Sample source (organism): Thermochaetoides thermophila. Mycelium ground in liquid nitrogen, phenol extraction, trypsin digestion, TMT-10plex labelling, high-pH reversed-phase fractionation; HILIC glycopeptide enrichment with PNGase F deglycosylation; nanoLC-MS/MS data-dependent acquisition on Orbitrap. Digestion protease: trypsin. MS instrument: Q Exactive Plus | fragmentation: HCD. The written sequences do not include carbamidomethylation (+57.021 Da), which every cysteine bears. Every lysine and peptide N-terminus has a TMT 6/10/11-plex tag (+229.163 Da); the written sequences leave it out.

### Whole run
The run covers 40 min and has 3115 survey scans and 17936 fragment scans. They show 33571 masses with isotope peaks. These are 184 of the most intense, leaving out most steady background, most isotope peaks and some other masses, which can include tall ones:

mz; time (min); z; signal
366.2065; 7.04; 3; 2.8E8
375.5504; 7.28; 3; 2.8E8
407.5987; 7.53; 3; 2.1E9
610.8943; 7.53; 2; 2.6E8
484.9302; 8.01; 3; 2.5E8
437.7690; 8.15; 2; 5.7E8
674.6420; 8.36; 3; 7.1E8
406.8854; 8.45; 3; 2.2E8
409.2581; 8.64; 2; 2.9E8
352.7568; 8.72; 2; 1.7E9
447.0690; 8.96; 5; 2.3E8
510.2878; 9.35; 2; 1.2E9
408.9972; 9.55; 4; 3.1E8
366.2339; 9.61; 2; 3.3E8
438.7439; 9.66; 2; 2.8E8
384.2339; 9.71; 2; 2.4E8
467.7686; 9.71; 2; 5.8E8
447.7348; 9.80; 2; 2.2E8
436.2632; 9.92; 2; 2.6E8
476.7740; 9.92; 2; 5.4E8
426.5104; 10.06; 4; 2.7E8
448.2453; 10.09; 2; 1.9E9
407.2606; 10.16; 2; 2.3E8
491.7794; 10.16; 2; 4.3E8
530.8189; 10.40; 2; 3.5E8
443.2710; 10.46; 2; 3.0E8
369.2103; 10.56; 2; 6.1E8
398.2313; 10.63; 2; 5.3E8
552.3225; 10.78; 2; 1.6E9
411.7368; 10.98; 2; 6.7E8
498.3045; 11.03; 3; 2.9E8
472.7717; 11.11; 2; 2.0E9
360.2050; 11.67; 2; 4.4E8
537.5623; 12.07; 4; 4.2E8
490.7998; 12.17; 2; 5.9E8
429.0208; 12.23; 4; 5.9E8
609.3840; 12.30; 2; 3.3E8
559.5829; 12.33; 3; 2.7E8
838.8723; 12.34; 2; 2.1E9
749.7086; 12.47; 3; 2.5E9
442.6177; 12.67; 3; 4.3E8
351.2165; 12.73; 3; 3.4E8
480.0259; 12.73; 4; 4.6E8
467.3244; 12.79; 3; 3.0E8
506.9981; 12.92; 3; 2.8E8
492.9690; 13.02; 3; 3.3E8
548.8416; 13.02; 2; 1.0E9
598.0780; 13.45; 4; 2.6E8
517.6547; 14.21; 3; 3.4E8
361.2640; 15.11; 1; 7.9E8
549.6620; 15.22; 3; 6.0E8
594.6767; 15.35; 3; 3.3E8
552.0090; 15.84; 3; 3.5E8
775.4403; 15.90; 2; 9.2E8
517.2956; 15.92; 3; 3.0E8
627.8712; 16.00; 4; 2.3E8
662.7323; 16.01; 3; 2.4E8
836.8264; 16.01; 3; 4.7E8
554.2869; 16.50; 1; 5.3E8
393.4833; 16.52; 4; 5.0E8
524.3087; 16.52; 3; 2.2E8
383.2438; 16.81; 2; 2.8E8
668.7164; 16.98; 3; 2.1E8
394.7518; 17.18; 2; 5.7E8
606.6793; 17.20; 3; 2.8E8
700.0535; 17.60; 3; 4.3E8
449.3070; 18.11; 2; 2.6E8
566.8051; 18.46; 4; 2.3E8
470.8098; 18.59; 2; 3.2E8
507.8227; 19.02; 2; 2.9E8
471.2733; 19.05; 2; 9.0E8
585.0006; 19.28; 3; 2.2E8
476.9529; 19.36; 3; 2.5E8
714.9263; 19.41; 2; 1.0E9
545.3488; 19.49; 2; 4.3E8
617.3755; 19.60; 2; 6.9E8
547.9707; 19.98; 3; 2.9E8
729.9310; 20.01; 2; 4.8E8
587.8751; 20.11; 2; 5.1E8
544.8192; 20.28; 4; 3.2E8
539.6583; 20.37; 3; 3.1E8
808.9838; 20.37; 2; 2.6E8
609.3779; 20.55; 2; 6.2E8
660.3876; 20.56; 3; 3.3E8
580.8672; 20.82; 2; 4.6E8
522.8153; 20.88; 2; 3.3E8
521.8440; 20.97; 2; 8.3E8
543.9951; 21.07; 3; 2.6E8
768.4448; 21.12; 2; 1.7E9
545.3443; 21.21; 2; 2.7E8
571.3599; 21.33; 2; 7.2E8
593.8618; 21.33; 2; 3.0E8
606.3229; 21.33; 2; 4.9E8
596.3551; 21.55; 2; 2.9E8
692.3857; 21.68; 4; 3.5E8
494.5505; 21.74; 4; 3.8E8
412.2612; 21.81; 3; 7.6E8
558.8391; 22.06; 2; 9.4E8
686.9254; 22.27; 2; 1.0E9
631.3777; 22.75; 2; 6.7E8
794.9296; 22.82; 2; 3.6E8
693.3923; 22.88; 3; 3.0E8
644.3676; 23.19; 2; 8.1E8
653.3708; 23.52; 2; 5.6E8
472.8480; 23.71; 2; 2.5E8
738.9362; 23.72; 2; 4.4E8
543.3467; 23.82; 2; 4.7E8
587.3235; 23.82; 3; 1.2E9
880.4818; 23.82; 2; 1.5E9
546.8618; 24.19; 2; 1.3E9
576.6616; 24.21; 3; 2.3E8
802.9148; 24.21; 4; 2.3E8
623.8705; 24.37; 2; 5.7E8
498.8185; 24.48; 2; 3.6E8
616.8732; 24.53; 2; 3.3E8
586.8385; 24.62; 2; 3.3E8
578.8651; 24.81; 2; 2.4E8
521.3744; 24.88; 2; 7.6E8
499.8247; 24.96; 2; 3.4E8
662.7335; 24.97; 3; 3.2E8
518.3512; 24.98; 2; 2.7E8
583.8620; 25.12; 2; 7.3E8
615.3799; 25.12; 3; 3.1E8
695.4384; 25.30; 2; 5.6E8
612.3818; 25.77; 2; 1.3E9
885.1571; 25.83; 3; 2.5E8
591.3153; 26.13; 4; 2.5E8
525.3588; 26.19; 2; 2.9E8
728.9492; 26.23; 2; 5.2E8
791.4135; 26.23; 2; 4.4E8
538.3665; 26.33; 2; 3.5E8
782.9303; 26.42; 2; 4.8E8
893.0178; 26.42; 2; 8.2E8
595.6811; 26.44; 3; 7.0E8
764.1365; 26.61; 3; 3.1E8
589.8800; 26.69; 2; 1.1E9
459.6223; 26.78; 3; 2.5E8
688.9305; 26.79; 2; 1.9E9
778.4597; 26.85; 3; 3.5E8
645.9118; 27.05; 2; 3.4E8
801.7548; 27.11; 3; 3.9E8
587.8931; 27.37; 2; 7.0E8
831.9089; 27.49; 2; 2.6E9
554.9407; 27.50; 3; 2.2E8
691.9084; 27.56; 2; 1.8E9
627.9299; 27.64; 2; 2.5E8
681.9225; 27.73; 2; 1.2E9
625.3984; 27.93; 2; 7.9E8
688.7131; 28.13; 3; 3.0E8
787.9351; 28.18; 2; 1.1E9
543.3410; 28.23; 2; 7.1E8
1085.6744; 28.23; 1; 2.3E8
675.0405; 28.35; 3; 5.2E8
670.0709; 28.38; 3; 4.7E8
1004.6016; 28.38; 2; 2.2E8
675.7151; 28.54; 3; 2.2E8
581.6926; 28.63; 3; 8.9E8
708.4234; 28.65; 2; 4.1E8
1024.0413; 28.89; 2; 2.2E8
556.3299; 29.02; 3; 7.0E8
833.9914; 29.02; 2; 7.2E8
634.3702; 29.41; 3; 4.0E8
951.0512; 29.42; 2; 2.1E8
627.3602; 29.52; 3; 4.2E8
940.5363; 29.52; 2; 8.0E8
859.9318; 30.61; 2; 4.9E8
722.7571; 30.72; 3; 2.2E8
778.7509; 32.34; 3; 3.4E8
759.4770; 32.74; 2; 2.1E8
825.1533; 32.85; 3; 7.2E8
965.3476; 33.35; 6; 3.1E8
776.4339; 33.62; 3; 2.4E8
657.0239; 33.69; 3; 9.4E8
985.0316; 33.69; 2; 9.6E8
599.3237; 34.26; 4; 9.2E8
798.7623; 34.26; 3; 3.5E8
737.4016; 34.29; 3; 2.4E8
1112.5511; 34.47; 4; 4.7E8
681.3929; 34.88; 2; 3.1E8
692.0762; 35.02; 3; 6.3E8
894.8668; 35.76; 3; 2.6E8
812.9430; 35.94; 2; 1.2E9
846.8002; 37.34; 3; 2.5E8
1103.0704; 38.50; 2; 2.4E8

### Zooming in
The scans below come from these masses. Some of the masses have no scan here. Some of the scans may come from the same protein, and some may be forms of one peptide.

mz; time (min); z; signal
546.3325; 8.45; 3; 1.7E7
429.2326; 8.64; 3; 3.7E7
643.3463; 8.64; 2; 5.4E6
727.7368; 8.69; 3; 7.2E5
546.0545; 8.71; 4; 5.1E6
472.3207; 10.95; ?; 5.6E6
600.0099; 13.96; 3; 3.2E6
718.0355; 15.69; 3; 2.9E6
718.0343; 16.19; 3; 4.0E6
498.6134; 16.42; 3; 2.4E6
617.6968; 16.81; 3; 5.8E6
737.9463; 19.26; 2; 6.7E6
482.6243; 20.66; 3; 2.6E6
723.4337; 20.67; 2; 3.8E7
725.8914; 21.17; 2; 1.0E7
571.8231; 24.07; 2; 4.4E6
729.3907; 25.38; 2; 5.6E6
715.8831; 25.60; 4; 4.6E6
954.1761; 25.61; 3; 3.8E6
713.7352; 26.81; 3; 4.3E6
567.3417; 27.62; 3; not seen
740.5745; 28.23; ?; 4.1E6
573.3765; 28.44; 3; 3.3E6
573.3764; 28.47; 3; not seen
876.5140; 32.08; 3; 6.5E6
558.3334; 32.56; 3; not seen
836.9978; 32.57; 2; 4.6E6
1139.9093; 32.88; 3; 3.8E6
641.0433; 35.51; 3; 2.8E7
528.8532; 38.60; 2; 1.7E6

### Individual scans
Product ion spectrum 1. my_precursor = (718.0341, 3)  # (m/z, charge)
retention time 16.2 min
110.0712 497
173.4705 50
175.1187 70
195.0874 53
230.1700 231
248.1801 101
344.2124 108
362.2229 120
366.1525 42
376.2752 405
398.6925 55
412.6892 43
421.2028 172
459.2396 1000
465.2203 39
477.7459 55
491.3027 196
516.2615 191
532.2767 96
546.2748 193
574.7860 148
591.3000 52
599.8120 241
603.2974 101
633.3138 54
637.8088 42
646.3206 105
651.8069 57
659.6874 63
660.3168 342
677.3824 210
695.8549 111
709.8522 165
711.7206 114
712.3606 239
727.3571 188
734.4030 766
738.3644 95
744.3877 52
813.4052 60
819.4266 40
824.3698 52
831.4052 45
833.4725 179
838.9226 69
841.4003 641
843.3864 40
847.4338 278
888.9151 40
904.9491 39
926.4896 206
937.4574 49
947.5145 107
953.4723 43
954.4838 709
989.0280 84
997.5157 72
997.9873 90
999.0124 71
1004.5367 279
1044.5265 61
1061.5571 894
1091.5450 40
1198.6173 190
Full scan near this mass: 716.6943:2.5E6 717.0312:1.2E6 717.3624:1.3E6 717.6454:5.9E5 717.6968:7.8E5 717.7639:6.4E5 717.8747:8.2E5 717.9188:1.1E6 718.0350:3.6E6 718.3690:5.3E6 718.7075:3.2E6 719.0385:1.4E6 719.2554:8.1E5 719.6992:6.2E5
Candidates, best first:
1. NN(deam)GPNNLHGGNVGWDK (99%)
From: Putative carbohydrate binding protein (CTHT_0019080, G0S2Z5, Chaetomium thermophilum)
Fragment ions:
110.0712 → immonium H
195.0874 → internal HG
230.1700 → cleaved tag
344.2124 → b1
366.1525 → internal HGGN
376.2752 → y1
459.2396 → b2
491.3027 → y2
516.2615 → b3
546.2748 → b8^2
574.7860 → b9^2
591.3000 → y9-17^2
599.8120 → y9^2
603.2974 → b10^2
633.3138 → internal PNNLHG
651.8069 → b11-17^2
660.3168 → b11^2
677.3824 → y3
709.8522 → b12^2
712.3606 → p-17^3
727.3571 → b5
734.4030 → y4
738.3644 → b13^2
813.4052 → a6
824.3698 → b6-17
831.4052 → b14^2
833.4725 → y5
838.9226 → y14-17^2
841.4003 → b6
847.4338 → y14^2
888.9151 → b15^2
904.9491 → y15^2
926.4896 → a7
937.4574 → b7-17
947.5145 → y6
954.4838 → b7
1004.5367 → y7
1044.5265 → y8-17
1061.5571 → y8
1091.5450 → b8
1198.6173 → y9

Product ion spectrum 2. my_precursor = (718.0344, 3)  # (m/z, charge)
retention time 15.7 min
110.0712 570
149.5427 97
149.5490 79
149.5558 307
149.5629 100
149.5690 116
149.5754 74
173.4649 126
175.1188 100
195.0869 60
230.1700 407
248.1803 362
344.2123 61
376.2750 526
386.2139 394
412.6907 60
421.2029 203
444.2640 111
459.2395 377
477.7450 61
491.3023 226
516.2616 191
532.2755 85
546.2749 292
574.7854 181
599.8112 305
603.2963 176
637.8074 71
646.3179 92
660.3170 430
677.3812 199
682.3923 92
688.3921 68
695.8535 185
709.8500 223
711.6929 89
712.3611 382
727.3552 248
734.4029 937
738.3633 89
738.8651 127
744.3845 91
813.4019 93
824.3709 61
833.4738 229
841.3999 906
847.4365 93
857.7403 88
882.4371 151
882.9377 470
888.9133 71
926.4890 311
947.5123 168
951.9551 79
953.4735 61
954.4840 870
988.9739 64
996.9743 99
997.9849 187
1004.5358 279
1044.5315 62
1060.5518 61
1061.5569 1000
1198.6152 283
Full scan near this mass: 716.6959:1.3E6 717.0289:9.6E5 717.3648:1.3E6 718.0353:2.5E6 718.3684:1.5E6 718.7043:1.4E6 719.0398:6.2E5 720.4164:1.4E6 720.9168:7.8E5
The same precursor as scan 1. Shared peaks include that scan's y4, y5, y6, y7, y8, y9, y9^2 and y14^2.
Candidates, best first:
1. NN(deam)GPNNLHGGNVGWDK (99%)
From: Putative carbohydrate binding protein (CTHT_0019080, G0S2Z5, Chaetomium thermophilum)
Fragment ions:
110.0712 → immonium H
195.0869 → internal HG
230.1700 → cleaved tag
344.2123 → b1
376.2750 → y1
459.2395 → b2
491.3023 → y2
516.2616 → b3
546.2749 → b8^2
574.7854 → b9^2
599.8112 → y9^2
603.2963 → b10^2
660.3170 → b11^2
677.3812 → y3
709.8500 → b12^2
712.3611 → p-17^3
727.3552 → b5
734.4029 → y4
738.3633 → b13^2
738.8651 → b13^2 M+1
813.4019 → a6
824.3709 → b6-17
833.4738 → y5
841.3999 → b6
847.4365 → y14^2
888.9133 → b15^2
926.4890 → a7
947.5123 → y6
954.4840 → b7
1004.5358 → y7
1044.5315 → y8-17
1061.5569 → y8
1198.6152 → y9

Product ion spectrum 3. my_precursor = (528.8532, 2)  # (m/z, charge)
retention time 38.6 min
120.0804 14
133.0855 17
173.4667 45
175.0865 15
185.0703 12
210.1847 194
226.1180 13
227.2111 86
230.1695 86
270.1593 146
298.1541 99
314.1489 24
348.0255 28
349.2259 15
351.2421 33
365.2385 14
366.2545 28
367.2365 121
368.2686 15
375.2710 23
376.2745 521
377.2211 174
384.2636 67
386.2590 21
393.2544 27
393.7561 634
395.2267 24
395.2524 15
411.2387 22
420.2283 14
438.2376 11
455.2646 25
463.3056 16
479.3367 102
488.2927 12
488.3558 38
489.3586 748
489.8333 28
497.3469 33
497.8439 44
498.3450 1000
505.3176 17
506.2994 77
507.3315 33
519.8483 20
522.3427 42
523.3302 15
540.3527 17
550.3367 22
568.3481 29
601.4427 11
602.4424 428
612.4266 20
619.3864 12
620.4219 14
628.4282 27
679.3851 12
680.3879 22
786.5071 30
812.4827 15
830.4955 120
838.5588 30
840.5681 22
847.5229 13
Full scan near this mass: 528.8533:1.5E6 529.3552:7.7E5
Candidates, best first: not identified

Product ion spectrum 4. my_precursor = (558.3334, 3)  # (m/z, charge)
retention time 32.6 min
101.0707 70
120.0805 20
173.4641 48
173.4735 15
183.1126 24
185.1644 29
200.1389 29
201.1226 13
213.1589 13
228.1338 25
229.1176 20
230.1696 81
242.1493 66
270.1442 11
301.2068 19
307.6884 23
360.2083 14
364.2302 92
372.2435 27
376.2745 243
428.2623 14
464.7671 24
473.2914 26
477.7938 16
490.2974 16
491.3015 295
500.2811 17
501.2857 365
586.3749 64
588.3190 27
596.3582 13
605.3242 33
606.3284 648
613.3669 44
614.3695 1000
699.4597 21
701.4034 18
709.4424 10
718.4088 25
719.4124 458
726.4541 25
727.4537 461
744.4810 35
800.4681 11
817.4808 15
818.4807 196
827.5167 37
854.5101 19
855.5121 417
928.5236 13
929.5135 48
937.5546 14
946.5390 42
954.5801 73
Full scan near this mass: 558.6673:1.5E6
Candidates, best first:
1. AAEIIQVLDDK (99%)
From: Pre-mRNA-splicing factor (CTHT_0071530, G0SFN9, Chaetomium thermophilum)
Fragment ions:
101.0707 → immonium Q
185.1644 → internal VL-28
200.1389 → internal QV-28
201.1226 → internal LD-28
213.1589 → internal VL
228.1338 → internal QV
229.1176 → internal LD
230.1696 → cleaved tag
242.1493 → internal IQ
301.2068 → b1
360.2083 → y4^2
372.2435 → b2
376.2745 → y1
464.7671 → y6-18^2
473.2914 → a3
491.3015 → y2
501.2857 → b3
586.3749 → a4
588.3190 → y3-18
596.3582 → b4-18
606.3284 → y3
614.3695 → b4
699.4597 → a5
701.4034 → y4-18
709.4424 → b5-18
719.4124 → y4
727.4537 → b5
800.4681 → y5-18
818.4807 → y5
827.5167 → a6
855.5121 → b6
928.5236 → y6-18
929.5135 → y6-17
937.5546 → b7-17
946.5390 → y6
954.5801 → b7

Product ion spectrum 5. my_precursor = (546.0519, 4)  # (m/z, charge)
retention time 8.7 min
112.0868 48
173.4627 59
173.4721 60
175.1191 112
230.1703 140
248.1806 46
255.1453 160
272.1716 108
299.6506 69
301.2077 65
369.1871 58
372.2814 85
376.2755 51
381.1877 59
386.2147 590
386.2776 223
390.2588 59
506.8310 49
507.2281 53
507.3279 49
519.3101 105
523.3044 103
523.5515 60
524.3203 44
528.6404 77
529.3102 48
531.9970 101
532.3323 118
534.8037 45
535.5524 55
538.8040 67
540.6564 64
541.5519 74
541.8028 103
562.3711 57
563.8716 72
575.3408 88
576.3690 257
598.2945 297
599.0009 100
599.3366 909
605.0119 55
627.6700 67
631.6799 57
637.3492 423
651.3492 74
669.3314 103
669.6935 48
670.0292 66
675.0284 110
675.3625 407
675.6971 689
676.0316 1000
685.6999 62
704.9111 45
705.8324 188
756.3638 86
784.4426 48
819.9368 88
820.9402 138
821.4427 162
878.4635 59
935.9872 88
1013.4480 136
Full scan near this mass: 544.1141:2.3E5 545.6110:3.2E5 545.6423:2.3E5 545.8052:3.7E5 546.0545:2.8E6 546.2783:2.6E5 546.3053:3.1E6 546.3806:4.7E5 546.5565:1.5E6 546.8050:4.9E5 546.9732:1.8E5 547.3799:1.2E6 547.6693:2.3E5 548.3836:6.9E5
Candidates, best first:
1. ALKPGSRPCSAPDNPR (99%)
From: Phosphatidylserine decarboxylase proenzyme 2 (PSD2, G0SDP0, Chaetomium thermophilum)
Fragment ions:
112.0868 → immonium R-17
175.1191 → y1
230.1703 → cleaved tag
255.1453 → y2-17
272.1716 → y2
299.6506 → y5^2
301.2077 → b1
369.1871 → y3-17
386.2147 → y3
386.2776 → b3^2
390.2588 → b7^3
506.8310 → b6^2
507.2281 → y9^2
507.3279 → b6^2 M+1
528.6404 → b11^3
541.5519 → p-18^4
541.8028 → p-17^4
576.3690 → b7-17^2
598.2945 → y5
599.3366 → b13^3
627.6700 → y15^3
637.3492 → b14^3
669.3314 → y6
669.6935 → b15^3
670.0292 → b15^3 M+1
704.9111 → b9-17^2
705.8324 → y13^2
756.3638 → y7
1013.4480 → y9

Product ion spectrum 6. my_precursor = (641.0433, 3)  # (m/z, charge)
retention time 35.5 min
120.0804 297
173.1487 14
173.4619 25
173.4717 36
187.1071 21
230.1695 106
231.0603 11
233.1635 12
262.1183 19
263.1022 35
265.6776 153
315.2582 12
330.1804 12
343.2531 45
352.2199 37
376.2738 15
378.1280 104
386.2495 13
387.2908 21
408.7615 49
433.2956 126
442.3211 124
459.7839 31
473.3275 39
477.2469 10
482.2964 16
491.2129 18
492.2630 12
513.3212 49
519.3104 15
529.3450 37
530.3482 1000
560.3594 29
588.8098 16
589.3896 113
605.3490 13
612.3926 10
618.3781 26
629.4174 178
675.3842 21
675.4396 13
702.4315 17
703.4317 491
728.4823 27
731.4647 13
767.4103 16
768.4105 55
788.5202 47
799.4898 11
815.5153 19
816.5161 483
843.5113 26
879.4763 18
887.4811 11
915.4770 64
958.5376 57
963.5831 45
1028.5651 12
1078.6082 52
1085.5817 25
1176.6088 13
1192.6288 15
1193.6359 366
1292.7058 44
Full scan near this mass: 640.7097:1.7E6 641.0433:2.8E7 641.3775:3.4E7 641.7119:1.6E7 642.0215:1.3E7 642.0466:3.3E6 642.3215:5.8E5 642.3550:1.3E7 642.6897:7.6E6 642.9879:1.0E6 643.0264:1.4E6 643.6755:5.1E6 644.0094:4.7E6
Candidates, best first: none found

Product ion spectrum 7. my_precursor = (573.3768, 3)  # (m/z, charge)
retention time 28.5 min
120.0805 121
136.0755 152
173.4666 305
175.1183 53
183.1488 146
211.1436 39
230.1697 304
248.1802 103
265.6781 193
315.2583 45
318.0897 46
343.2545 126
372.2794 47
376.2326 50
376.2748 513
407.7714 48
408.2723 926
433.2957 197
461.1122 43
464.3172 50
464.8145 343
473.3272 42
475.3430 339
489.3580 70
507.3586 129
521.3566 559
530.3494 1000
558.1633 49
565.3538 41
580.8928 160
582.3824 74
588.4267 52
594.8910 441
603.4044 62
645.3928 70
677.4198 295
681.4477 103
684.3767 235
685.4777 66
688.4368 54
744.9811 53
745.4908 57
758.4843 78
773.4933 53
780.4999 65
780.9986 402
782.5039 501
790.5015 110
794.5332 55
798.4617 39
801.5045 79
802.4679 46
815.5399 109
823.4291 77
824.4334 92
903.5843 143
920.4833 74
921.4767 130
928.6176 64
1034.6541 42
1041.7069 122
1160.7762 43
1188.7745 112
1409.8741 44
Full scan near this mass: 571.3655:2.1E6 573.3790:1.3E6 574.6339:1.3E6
Candidates, best first:
1. LKDILFPGK (99%)
From: Peroxisomal adenine nucleotide transporter 1 (CTHT_0027420, G0S748, Chaetomium thermophilum)
Fragment ions:
120.0805 → immonium F
230.1697 → cleaved tag
265.6781 → y3^2
315.2583 → a1
343.2545 → b1
376.2748 → y1
408.2723 → b3^2
433.2957 → y2
464.8145 → b4^2
521.3566 → b5^2
530.3494 → y3
594.8910 → b6^2
677.4198 → y4
688.4368 → y8^2
790.5015 → y5
815.5399 → b3
903.5843 → y6
928.6176 → b4
1041.7069 → b5
1160.7762 → a6
1188.7745 → b6

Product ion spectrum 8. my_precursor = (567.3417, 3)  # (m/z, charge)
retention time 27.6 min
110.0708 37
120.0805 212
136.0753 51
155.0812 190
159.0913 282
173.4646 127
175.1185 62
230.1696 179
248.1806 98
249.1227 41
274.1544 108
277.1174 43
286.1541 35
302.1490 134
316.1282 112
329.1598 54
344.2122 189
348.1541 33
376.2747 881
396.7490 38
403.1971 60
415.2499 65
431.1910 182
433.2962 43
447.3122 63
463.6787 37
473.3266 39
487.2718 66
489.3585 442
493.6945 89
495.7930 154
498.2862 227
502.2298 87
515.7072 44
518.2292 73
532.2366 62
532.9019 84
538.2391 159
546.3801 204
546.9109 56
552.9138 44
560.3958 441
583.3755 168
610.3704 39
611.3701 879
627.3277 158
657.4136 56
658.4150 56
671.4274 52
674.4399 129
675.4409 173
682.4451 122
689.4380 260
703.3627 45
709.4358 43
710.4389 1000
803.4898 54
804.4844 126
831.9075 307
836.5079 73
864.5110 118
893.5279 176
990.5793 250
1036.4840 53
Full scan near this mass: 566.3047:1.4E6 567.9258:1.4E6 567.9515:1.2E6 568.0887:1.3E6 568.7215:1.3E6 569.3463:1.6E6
Candidates, best first:
1. NPGLVPGFEAIK (99%)
From: Glycosyltransferase family 28 N-terminal domain-containing protein (CTHT_0053400, G0SDY0, Chaetomium thermophilum)
Fragment ions:
120.0805 → immonium F
155.0812 → internal PG
230.1696 → cleaved tag
249.1227 → internal FE-28
277.1174 → internal FE
302.1490 → internal PGF
344.2122 → b1
348.1541 → internal FEA
376.2747 → y1
431.1910 → internal PGFE
489.3585 → y2
495.7930 → y7^2
498.2862 → b3
502.2298 → internal PGFEA
560.3958 → y3
583.3755 → a4
611.3701 → b4
671.4274 → y4-18
682.4451 → a5
689.4380 → y4
710.4389 → b5
836.5079 → y5
864.5110 → b7
893.5279 → y6
990.5793 → y7

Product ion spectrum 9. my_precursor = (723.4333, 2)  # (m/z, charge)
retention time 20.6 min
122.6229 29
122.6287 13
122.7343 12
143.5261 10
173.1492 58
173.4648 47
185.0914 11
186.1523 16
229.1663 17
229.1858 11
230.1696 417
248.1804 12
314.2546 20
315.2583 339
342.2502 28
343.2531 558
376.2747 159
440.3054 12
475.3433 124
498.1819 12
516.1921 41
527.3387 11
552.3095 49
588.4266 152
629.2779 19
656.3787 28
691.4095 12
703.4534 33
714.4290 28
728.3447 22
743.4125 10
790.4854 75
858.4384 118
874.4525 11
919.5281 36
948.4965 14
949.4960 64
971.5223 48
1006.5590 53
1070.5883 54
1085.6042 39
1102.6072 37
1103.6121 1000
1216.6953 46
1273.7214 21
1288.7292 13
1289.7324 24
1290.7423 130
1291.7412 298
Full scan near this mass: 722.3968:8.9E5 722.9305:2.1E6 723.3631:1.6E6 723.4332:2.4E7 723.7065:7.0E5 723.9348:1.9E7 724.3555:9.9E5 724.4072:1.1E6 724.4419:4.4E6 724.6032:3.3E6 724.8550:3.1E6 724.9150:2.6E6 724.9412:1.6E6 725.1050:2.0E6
Candidates, best first:
1. IPSESDIVK (99%)
From: Peptidase A1 domain-containing protein (CTHT_0021410, G0S3I8, Chaetomium thermophilum)
Fragment ions:
185.0914 → internal PS
230.1696 → cleaved tag
315.2583 → a1
343.2531 → b1
376.2747 → y1
440.3054 → b2
475.3433 → y2
516.1921 → internal PSESD
527.3387 → b3
552.3095 → y8^2
588.4266 → y3
629.2779 → internal PSESDI
656.3787 → b4
703.4534 → y4
714.4290 → p-18^2
743.4125 → b5
790.4854 → y5
858.4384 → b6
919.5281 → y6
971.5223 → b7
1006.5590 → y7
1070.5883 → b8
1085.6042 → y8-18
1103.6121 → y8

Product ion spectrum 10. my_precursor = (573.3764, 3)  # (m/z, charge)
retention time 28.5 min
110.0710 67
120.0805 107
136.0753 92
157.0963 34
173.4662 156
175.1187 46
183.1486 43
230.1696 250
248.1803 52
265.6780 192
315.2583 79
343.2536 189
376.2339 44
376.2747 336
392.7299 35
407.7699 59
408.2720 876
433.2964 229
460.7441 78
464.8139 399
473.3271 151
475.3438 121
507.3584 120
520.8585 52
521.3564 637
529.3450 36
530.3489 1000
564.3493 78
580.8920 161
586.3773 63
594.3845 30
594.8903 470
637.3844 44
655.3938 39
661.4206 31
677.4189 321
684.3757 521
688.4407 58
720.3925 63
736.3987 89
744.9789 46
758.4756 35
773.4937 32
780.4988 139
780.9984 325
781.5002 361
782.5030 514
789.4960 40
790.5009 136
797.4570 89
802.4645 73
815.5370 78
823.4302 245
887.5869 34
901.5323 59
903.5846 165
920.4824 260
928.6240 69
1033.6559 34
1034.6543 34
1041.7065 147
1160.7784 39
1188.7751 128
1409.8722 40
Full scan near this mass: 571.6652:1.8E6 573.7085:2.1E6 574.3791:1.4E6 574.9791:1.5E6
The same precursor as scan 7 and at about the same time. Recurring here: that scan's y1, y2, y3, y3^2, y4, y5, y6 and y8^2.
Candidates, best first:
1. LKDILFPGK (99%)
From: Peroxisomal adenine nucleotide transporter 1 (CTHT_0027420, G0S748, Chaetomium thermophilum)
Fragment ions:
120.0805 → immonium F
230.1696 → cleaved tag
265.6780 → y3^2
315.2583 → a1
343.2536 → b1
376.2747 → y1
408.2720 → b3^2
433.2964 → y2
464.8139 → b4^2
521.3564 → b5^2
530.3489 → y3
586.3773 → b6-17^2
594.8903 → b6^2
677.4189 → y4
688.4407 → y8^2
790.5009 → y5
815.5370 → b3
903.5846 → y6
928.6240 → b4
1041.7065 → b5
1160.7784 → a6
1188.7751 → b6
Likely interfering peptide: NPLTFVVSCPK [z=3] - y2 473.3271, b4 655.3938, y4 720.3925, b5 802.4645, b6 901.5323

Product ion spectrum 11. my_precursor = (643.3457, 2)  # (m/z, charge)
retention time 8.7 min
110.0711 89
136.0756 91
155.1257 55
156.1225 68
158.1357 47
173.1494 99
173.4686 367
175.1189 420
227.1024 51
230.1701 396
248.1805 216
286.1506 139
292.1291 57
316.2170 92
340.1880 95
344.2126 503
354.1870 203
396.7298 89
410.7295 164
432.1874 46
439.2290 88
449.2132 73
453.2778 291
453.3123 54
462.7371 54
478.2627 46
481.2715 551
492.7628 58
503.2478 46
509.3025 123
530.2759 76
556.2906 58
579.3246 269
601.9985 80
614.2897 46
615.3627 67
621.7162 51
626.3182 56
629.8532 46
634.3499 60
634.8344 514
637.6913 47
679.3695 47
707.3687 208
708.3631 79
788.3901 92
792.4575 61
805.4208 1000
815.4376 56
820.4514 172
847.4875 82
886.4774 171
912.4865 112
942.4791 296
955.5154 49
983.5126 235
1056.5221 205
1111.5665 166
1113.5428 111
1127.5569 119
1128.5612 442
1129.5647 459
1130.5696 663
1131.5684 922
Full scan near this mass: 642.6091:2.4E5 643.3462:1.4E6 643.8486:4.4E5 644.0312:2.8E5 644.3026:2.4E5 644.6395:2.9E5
Candidates, best first:
1. NHPELYQR (99%)
From: Translation machinery-associated protein 22 (CTHT_0003250, G0RZK2, Chaetomium thermophilum)
Fragment ions:
110.0711 → immonium H
136.0756 → immonium Y
175.1189 → y1
227.1024 → internal PE
230.1701 → cleaved tag
286.1506 → y2-17
292.1291 → internal YQ
316.2170 → a1
340.1880 → internal PEL
344.2126 → b1
354.1870 → b4^2
410.7295 → b5^2
449.2132 → y3-17
453.2778 → a2
462.7371 → y7-18^2
481.2715 → b2
503.2478 → internal PELY
556.2906 → b7^2
579.3246 → y4
634.8344 → p-17^2
679.3695 → a4
707.3687 → b4
708.3631 → y5
788.3901 → y6-17
792.4575 → a5
805.4208 → y6
820.4514 → b5
942.4791 → y7
955.5154 → a6
983.5126 → b6
1111.5665 → b7

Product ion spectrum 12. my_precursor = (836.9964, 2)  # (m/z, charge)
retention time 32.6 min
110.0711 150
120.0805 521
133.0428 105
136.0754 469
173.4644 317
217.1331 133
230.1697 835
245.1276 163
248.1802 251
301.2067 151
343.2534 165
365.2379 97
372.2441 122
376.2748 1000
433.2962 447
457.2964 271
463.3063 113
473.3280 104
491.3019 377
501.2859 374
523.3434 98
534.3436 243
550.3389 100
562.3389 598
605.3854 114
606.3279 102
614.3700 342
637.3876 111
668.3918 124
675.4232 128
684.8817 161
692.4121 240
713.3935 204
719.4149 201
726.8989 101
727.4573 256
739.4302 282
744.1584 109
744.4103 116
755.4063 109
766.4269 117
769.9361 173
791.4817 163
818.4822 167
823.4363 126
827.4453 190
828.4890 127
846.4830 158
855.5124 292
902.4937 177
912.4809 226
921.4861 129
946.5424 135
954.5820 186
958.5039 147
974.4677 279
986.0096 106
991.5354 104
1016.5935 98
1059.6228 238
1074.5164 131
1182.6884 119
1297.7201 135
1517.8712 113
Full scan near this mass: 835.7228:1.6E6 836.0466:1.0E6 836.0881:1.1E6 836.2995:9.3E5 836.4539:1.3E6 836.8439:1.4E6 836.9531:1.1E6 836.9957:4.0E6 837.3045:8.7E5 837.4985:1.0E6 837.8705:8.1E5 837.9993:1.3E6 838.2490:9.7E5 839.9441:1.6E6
Same neutral mass as scan 4, in a different charge state and at about the same time. Shared peaks include scan 4's b6, b7, y1, y2, y3, y4, y5 and y6.
Candidates, best first:
1. AAEIIQVLDDK (99%)
From: Pre-mRNA-splicing factor (CTHT_0071530, G0SFN9, Chaetomium thermophilum)
Fragment ions:
230.1697 → cleaved tag
301.2067 → b1
372.2441 → b2
376.2748 → y1
491.3019 → y2
501.2859 → b3
606.3279 → y3
614.3700 → b4
719.4149 → y4
727.4573 → b5
818.4822 → y5
828.4890 → p-17^2
855.5124 → b6
946.5424 → y6
954.5820 → b7
1059.6228 → y7
1182.6884 → b9
1297.7201 → b10

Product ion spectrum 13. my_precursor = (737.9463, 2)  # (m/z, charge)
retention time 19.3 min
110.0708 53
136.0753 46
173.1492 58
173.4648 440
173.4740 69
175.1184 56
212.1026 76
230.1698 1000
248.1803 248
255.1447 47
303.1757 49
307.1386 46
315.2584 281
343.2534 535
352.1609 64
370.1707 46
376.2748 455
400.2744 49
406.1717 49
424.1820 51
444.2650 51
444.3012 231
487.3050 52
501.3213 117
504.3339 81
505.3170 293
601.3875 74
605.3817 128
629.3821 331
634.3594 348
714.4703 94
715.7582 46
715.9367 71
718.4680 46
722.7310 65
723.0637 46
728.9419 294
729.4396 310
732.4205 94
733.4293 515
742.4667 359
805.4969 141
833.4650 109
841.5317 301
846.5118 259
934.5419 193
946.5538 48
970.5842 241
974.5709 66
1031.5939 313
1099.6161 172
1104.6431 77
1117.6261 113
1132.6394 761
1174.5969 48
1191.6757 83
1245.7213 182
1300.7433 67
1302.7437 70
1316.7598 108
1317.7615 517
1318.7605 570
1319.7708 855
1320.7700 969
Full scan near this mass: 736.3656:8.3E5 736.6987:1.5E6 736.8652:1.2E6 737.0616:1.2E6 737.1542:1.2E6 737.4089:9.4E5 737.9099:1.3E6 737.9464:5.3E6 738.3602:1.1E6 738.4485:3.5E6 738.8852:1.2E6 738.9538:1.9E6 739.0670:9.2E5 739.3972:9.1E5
Candidates, best first:
1. ITGQIVEEK (99%)
From: Phosphatidylserine decarboxylase proenzyme 2 (PSD2, G0SDP0, Chaetomium thermophilum)
Fragment ions:
230.1698 → cleaved tag
315.2584 → a1
343.2534 → b1
376.2748 → y1
444.3012 → b2
487.3050 → y2-18
501.3213 → b3
505.3170 → y2
601.3875 → a4
629.3821 → b4
634.3594 → y3
714.4703 → a5
728.9419 → p-18^2
729.4396 → p-17^2
733.4293 → y4
742.4667 → b5
841.5317 → b6
846.5118 → y5
970.5842 → b7
974.5709 → y6
1031.5939 → y7
1099.6161 → b8
1132.6394 → y8

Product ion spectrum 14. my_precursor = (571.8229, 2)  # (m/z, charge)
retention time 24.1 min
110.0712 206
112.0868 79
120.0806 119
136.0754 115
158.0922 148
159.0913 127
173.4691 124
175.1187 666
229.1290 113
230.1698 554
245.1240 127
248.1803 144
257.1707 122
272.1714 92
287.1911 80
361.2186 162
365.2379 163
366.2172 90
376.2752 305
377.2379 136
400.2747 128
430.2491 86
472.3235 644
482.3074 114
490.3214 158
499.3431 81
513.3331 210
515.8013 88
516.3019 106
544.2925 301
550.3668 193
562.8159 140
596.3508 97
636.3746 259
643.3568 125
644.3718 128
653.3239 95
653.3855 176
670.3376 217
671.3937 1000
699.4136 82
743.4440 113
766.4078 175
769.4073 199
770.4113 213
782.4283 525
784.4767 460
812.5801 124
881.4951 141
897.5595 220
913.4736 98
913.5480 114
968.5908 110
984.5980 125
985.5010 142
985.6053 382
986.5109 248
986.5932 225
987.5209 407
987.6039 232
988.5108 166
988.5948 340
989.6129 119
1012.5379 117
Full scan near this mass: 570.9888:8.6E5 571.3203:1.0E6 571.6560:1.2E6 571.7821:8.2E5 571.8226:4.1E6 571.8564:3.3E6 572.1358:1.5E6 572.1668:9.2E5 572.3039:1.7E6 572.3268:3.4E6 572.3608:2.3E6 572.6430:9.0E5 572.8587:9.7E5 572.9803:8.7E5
Candidates, best first:
1. FLYEVSR (99%)
From: Pre-mRNA-splicing factor (CTHT_0071530, G0SFN9, Chaetomium thermophilum)
Fragment ions:
112.0868 → immonium R-17
120.0806 → immonium F
136.0754 → immonium Y
158.0922 → y1-17
175.1187 → y1
230.1698 → cleaved tag
245.1240 → y2-17
361.2186 → y3
377.2379 → b1
490.3214 → b2
562.8159 → p-18^2
653.3239 → y5
653.3855 → b3
766.4078 → y6
782.4283 → b4
881.4951 → b5

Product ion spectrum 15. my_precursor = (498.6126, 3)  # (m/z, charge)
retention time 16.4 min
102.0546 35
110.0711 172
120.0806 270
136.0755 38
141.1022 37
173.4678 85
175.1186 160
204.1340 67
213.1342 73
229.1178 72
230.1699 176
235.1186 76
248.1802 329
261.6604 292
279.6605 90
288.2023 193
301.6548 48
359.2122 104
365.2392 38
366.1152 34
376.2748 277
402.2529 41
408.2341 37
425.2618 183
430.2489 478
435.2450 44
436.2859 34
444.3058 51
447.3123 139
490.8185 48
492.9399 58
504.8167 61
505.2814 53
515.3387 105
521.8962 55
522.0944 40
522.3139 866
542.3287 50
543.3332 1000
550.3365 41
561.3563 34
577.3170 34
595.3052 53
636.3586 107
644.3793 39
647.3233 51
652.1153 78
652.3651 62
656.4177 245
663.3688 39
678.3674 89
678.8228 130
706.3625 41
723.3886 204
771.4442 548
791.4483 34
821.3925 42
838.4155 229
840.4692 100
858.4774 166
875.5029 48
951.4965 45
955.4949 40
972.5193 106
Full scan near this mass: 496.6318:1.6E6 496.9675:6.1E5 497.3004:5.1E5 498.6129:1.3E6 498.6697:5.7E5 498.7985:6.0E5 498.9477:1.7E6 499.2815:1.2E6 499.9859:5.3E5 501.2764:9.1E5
Candidates, best first:
1. EALLDSNPHLR (99%)
From: Pre-mRNA-splicing factor (CTHT_0071530, G0SFN9, Chaetomium thermophilum)
Fragment ions:
102.0546 → immonium E
110.0711 → immonium H
175.1186 → y1
213.1342 → y3^2
229.1178 → internal LD
230.1699 → cleaved tag
235.1186 → internal PH
261.6604 → y4^2
288.2023 → y2
359.2122 → b1
402.2529 → a2
408.2341 → y3-17
425.2618 → y3
430.2489 → b2
492.9399 → p-17^3
515.3387 → a3
522.3139 → y4
543.3332 → b3
595.3052 → b9-17^2
636.3586 → y5
656.4177 → b4
706.3625 → y6-17
723.3886 → y6
771.4442 → b5
821.3925 → y7-17
838.4155 → y7
840.4692 → b6-18
858.4774 → b6
951.4965 → y8
955.4949 → b7-17
972.5193 → b7

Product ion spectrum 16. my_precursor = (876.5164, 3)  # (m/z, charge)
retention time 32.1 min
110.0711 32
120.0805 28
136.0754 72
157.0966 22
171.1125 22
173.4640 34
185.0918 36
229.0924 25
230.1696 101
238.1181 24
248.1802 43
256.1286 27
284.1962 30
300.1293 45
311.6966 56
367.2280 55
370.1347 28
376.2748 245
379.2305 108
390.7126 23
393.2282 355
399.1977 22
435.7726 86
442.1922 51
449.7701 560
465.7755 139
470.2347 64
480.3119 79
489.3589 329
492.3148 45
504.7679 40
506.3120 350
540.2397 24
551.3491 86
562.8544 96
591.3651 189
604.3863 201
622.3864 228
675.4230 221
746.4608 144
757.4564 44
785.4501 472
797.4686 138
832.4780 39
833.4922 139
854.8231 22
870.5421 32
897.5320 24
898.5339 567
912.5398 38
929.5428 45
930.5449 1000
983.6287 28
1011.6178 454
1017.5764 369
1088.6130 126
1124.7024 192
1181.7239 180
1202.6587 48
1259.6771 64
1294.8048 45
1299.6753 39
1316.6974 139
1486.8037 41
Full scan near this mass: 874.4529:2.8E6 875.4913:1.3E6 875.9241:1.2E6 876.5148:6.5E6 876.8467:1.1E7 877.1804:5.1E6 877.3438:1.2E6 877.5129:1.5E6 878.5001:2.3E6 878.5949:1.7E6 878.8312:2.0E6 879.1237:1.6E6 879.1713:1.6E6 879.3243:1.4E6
Candidates, best first: no peptide assigned

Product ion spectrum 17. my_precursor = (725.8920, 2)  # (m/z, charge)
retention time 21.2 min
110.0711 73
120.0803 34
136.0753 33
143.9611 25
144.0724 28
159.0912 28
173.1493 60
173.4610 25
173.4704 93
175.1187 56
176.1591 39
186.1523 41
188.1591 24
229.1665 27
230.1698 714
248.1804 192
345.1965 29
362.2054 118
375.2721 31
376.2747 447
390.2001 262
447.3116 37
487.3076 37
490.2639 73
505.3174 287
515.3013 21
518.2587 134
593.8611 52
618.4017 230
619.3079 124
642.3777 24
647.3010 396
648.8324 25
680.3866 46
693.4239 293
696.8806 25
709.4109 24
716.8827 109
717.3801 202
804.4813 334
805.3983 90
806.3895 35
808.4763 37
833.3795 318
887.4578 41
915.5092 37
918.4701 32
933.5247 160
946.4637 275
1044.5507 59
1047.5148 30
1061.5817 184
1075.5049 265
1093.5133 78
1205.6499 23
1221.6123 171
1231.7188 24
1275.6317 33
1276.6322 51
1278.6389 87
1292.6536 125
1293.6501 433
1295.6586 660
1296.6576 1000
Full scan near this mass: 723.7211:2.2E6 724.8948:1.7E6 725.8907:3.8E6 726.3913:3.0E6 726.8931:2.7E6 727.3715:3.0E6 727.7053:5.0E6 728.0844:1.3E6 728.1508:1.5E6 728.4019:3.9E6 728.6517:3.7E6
Candidates, best first:
1. CQEWLEK (99%)
From: Translation machinery-associated protein 22 (CTHT_0003250, G0RZK2, Chaetomium thermophilum)
Fragment ions:
159.0912 → immonium W
230.1698 → cleaved tag
362.2054 → a1
376.2747 → y1
390.2001 → b1
487.3076 → y2-18
490.2639 → a2
505.3174 → y2
518.2587 → b2
618.4017 → y3
619.3079 → a3
647.3010 → b3
716.8827 → p-18^2
717.3801 → p-17^2
804.4813 → y4
833.3795 → b4
915.5092 → y5-18
918.4701 → a5
933.5247 → y5
946.4637 → b5
1044.5507 → y6-17
1047.5148 → a6
1061.5817 → y6
1075.5049 → b6

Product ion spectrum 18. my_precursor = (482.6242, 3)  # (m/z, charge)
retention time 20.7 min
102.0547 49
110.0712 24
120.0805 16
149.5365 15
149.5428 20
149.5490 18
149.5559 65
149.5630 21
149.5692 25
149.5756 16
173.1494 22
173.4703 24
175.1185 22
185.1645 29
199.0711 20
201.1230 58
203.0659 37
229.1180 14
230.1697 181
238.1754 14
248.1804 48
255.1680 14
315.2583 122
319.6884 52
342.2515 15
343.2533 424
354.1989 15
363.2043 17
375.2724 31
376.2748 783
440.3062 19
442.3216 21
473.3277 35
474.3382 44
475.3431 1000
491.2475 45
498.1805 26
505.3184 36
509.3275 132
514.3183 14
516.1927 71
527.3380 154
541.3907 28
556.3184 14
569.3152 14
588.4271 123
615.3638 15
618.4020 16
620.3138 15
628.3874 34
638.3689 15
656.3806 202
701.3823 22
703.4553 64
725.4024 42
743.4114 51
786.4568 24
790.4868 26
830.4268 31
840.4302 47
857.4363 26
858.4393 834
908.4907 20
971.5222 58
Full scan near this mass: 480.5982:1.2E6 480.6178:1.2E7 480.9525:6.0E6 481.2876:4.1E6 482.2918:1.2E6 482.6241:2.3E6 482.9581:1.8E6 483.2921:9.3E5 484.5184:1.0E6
The same neutral mass as scan 9, at another charge and at about the same time. The peaks in common include that scan's b5, b6, b7, y1, y2, y3, y4 and y5.
Candidates, best first:
1. IPSESDIVK (99%)
From: Peptidase A1 domain-containing protein (CTHT_0021410, G0S3I8, Chaetomium thermophilum)
Fragment ions:
102.0547 → immonium E
201.1230 → internal DI-28
203.0659 → internal SD
229.1180 → internal DI
230.1697 → cleaved tag
238.1754 → y2^2
315.2583 → a1
343.2533 → b1
376.2748 → y1
440.3062 → b2
475.3431 → y2
509.3275 → b3-18
516.1927 → internal PSESD
527.3380 → b3
588.4271 → y3
628.3874 → a4
638.3689 → b4-18
656.3806 → b4
703.4553 → y4
725.4024 → b5-18
743.4114 → b5
790.4868 → y5
840.4302 → b6-18
858.4393 → b6
971.5222 → b7

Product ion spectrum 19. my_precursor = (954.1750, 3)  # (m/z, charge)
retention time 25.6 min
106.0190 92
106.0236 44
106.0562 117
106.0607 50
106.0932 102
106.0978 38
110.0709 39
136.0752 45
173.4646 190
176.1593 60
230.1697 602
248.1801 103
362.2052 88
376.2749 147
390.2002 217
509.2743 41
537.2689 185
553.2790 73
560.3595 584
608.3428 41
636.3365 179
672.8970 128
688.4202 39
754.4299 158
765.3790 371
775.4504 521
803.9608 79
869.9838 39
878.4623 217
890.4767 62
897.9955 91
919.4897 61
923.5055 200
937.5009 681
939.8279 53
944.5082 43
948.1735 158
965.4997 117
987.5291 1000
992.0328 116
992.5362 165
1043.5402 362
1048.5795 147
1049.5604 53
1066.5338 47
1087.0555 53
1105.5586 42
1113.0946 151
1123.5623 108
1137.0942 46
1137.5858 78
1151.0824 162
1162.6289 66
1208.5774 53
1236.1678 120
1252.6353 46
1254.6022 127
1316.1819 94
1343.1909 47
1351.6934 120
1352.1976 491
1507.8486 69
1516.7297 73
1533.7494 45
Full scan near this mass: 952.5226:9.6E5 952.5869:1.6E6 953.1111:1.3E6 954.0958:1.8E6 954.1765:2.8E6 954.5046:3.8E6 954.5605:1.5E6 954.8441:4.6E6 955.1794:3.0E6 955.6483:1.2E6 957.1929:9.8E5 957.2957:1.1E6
Candidates, best first:
1. CFVELSTGMVYKPDSQPSK (99%)
From: NAD-dependent epimerase/dehydratase domain-containing protein (CTHT_0053440, G0SDY4, Chaetomium thermophilum)
Fragment ions:
136.0752 → immonium Y
230.1697 → cleaved tag
362.2052 → a1
376.2749 → y1
390.2002 → b1
509.2743 → a2
537.2689 → b2
560.3595 → y3
608.3428 → a3
636.3365 → b3
672.8970 → y8^2
688.4202 → y4
754.4299 → y9^2
765.3790 → b4
775.4504 → y5
803.9608 → y10^2
878.4623 → b5
890.4767 → y6
897.9955 → y12^2
937.5009 → b12^2
948.1735 → p-18^3
965.4997 → b6
987.5291 → y7
992.0328 → y14^2
992.5362 → y14^2 M+1
1043.5402 → b14^2
1048.5795 → y15^2
1066.5338 → b7
1087.0555 → b15^2
1105.5586 → b8-18
1113.0946 → y16^2
1123.5623 → b8
1151.0824 → b16^2
1162.6289 → y17^2
1236.1678 → y18^2
1254.6022 → b9
1507.8486 → y9
1516.7297 → b11

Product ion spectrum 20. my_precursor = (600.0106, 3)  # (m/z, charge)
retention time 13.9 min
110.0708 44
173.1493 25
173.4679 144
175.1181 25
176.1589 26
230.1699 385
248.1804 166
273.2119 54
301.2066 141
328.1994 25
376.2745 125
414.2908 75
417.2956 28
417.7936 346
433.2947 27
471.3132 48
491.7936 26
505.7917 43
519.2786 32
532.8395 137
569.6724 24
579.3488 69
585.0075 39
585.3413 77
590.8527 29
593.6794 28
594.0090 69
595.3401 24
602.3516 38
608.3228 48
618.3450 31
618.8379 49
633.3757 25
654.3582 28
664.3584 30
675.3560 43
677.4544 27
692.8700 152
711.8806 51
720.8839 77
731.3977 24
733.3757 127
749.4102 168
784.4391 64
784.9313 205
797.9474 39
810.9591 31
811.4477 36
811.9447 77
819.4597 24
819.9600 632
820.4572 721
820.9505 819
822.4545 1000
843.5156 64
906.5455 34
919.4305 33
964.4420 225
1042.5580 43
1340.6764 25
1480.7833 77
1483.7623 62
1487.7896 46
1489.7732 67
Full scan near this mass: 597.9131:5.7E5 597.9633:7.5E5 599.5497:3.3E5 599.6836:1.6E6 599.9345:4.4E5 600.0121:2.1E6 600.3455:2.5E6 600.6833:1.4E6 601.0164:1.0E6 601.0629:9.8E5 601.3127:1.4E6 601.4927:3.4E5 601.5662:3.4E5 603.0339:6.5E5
Candidates, best first:
1. AIGMCSDTKK (85%)
2. something else (15%)
From: COX assembly mitochondrial protein (CTHT_0053920, G0SBK6, Chaetomium thermophilum)
Fragment ions:
230.1699 → cleaved tag
273.2119 → a1
301.2066 → b1
376.2745 → y1
414.2908 → b2
417.7936 → y3^2
471.3132 → b3
594.0090 → p-18^3
602.3516 → b4
664.3584 → y7^2
692.8700 → y8^2
711.8806 → b9^2
749.4102 → y9^2
964.4420 → b7
1480.7833 → y9-17

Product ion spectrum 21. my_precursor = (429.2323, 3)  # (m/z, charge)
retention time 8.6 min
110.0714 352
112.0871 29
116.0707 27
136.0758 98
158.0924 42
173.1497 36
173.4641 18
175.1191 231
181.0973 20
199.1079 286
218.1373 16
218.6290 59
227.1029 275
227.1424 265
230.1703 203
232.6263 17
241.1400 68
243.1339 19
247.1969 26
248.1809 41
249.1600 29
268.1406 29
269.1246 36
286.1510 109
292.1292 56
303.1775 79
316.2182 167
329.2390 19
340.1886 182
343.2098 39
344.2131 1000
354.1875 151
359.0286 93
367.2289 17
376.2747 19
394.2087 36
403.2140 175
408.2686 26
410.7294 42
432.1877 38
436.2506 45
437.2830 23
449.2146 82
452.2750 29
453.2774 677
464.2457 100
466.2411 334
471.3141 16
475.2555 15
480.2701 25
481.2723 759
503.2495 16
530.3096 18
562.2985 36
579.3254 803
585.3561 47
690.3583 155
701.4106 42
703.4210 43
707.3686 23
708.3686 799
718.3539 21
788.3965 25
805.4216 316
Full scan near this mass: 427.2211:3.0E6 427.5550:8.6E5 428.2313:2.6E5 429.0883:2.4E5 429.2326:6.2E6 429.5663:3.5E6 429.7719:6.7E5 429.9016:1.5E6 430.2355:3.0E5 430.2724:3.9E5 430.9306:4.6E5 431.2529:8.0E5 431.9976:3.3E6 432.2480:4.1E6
The same neutral mass as scan 11, in a different charge state and at about the same time. Shared peaks include that scan's b2, b4, b4^2, b5^2, y1, y4, y5 and y6.
Candidates, best first:
1. NHPELYQR (99%)
From: Translation machinery-associated protein 22 (CTHT_0003250, G0RZK2, Chaetomium thermophilum)
Fragment ions:
110.0714 → immonium H
112.0871 → immonium R-17
136.0758 → immonium Y
158.0924 → y1-17
175.1191 → y1
199.1079 → internal PE-28
227.1029 → internal PE
230.1703 → cleaved tag
232.6263 → b2-17^2
241.1400 → b2^2
243.1339 → internal EL
286.1510 → y2-17
292.1292 → internal YQ
303.1775 → y2
316.2182 → a1
340.1886 → internal PEL
344.2131 → b1
354.1875 → b4^2
394.2087 → y6-18^2
403.2140 → y6^2
410.7294 → b5^2
449.2146 → y3-17
453.2774 → a2
464.2457 → b2-17
466.2411 → y3
481.2723 → b2
503.2495 → internal PELY
562.2985 → y4-17
579.3254 → y4
690.3583 → y5-18
707.3686 → b4
708.3686 → y5
788.3965 → y6-17
805.4216 → y6

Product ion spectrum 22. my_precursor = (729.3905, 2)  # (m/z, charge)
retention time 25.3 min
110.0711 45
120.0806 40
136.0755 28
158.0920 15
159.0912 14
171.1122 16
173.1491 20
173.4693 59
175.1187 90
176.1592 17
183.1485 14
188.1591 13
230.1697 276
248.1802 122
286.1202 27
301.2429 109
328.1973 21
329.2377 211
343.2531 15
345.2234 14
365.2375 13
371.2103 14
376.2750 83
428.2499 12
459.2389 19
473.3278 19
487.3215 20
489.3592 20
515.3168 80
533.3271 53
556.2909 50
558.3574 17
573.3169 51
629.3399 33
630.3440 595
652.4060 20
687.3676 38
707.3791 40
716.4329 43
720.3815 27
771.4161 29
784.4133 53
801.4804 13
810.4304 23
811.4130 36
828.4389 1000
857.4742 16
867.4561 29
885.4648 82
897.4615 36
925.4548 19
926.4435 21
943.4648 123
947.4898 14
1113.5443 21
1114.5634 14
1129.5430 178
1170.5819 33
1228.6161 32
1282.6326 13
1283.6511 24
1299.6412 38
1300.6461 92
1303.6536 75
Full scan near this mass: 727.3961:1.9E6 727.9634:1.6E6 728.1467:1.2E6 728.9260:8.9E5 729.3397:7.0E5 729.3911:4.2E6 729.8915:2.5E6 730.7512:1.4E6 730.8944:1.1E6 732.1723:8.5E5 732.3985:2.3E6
Candidates, best first:
1. VWN(deam)GPTPMGIR (99%)
From: Putative carbohydrate binding protein (CTHT_0019080, G0S2Z5, Chaetomium thermophilum)
Fragment ions:
158.0920 → y1-17
159.0912 → immonium W
171.1122 → internal GI
175.1187 → y1
230.1697 → cleaved tag
286.1202 → internal PMG
301.2429 → a1
328.1973 → y3-17
329.2377 → b1
345.2234 → y3
459.2389 → y4-17
487.3215 → a2
515.3168 → b2
556.2909 → y5-17
573.3169 → y5
630.3440 → b3
687.3676 → b4
720.3815 → p-18^2
771.4161 → y7
784.4133 → b5
810.4304 → y8-18
811.4130 → y8-17
828.4389 → y8
857.4742 → a6
867.4561 → b6-18
885.4648 → b6
925.4548 → y9-18
926.4435 → y9-17
943.4648 → y9
1129.5430 → y10
1170.5819 → b9
1283.6511 → b10

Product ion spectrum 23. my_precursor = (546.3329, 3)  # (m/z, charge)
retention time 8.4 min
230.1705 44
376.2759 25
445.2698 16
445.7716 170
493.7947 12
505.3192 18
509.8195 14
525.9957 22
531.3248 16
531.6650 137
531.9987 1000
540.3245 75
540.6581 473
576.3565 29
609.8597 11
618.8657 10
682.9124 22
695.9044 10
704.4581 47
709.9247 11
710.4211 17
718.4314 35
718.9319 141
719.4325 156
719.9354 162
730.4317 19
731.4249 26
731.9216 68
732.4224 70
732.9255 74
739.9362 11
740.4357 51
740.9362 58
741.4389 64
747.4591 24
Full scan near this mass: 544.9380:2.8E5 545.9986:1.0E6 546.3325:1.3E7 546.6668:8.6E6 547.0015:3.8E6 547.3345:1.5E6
Candidates, best first: unassigned

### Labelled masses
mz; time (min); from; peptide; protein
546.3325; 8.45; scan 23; unknown; -
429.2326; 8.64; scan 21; NHPELYQR; Translation machinery-associated protein 22 (G0RZK2)
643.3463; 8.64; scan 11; NHPELYQR; Translation machinery-associated protein 22 (G0RZK2)
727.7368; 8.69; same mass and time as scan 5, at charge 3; ALKPGSRPCSAPDNPR; PSD2
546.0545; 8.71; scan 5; ALKPGSRPCSAPDNPR; PSD2
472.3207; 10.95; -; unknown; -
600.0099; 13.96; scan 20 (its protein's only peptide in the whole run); AIGMCSDTKK; COX assembly mitochondrial protein (G0SBK6) (rests on one peptide)
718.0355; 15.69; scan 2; NN(deam)GPNNLHGGNVGWDK; Putative carbohydrate binding protein (G0S2Z5)
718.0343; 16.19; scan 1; NN(deam)GPNNLHGGNVGWDK; Putative carbohydrate binding protein (G0S2Z5)
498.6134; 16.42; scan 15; EALLDSNPHLR; Pre-mRNA-splicing factor (G0SFN9)
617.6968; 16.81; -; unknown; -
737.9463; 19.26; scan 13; ITGQIVEEK; PSD2
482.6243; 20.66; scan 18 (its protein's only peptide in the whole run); IPSESDIVK; Peptidase A1 domain-containing protein (G0S3I8) (rests on one peptide)
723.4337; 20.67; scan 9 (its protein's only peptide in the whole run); IPSESDIVK; Peptidase A1 domain-containing protein (G0S3I8) (rests on one peptide)
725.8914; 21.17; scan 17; CQEWLEK; Translation machinery-associated protein 22 (G0RZK2)
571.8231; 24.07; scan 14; FLYEVSR; Pre-mRNA-splicing factor (G0SFN9)
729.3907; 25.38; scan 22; VWN(deam)GPTPMGIR; Putative carbohydrate binding protein (G0S2Z5)
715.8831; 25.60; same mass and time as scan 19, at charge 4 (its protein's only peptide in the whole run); CFVELSTGMVYKPDSQPSK; NAD-dependent epimerase/dehydratase domain-containing protein (G0SDY4) (rests on one peptide)
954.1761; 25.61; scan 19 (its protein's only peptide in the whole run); CFVELSTGMVYKPDSQPSK; NAD-dependent epimerase/dehydratase domain-containing protein (G0SDY4) (rests on one peptide)
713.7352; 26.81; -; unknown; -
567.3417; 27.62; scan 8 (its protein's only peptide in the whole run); NPGLVPGFEAIK; Glycosyltransferase family 28 N-terminal domain-containing protein (G0SDY0) (rests on one peptide)
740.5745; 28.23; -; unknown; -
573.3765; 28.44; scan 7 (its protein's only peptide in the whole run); LKDILFPGK; Peroxisomal adenine nucleotide transporter 1 (G0S748) (rests on one peptide)
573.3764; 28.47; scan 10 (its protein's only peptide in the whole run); LKDILFPGK; Peroxisomal adenine nucleotide transporter 1 (G0S748) (rests on one peptide)
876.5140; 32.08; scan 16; unknown; -
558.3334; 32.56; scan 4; AAEIIQVLDDK; Pre-mRNA-splicing factor (G0SFN9)
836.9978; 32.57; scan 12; AAEIIQVLDDK; Pre-mRNA-splicing factor (G0SFN9)
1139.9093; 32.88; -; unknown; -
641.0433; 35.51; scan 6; unknown; -
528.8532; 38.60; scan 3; unknown; -

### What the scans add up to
- Scans 1, 2 and 22: 2 peptides of Putative carbohydrate binding protein (CTHT_0019080, G0S2Z5, Chaetomium thermophilum). These scans cover residues 73-88 and 90-100 of its 341 residues.
- Scans 4, 12, 14 and 15: 3 peptides of Pre-mRNA-splicing factor (CTHT_0071530, G0SFN9, Chaetomium thermophilum). These scans cover residues 169-179, 577-587 and 892-898 of its 1416 residues.
- Scans 5 and 13: 2 peptides of Phosphatidylserine decarboxylase proenzyme 2 (PSD2, G0SDP0, Chaetomium thermophilum). These scans cover residues 758-766 and 847-862 of its 1113 residues.
- Scans 11, 17 and 21: 2 peptides of Translation machinery-associated protein 22 (CTHT_0003250, G0RZK2, Chaetomium thermophilum). These scans cover residues 30-44 of its 184 residues.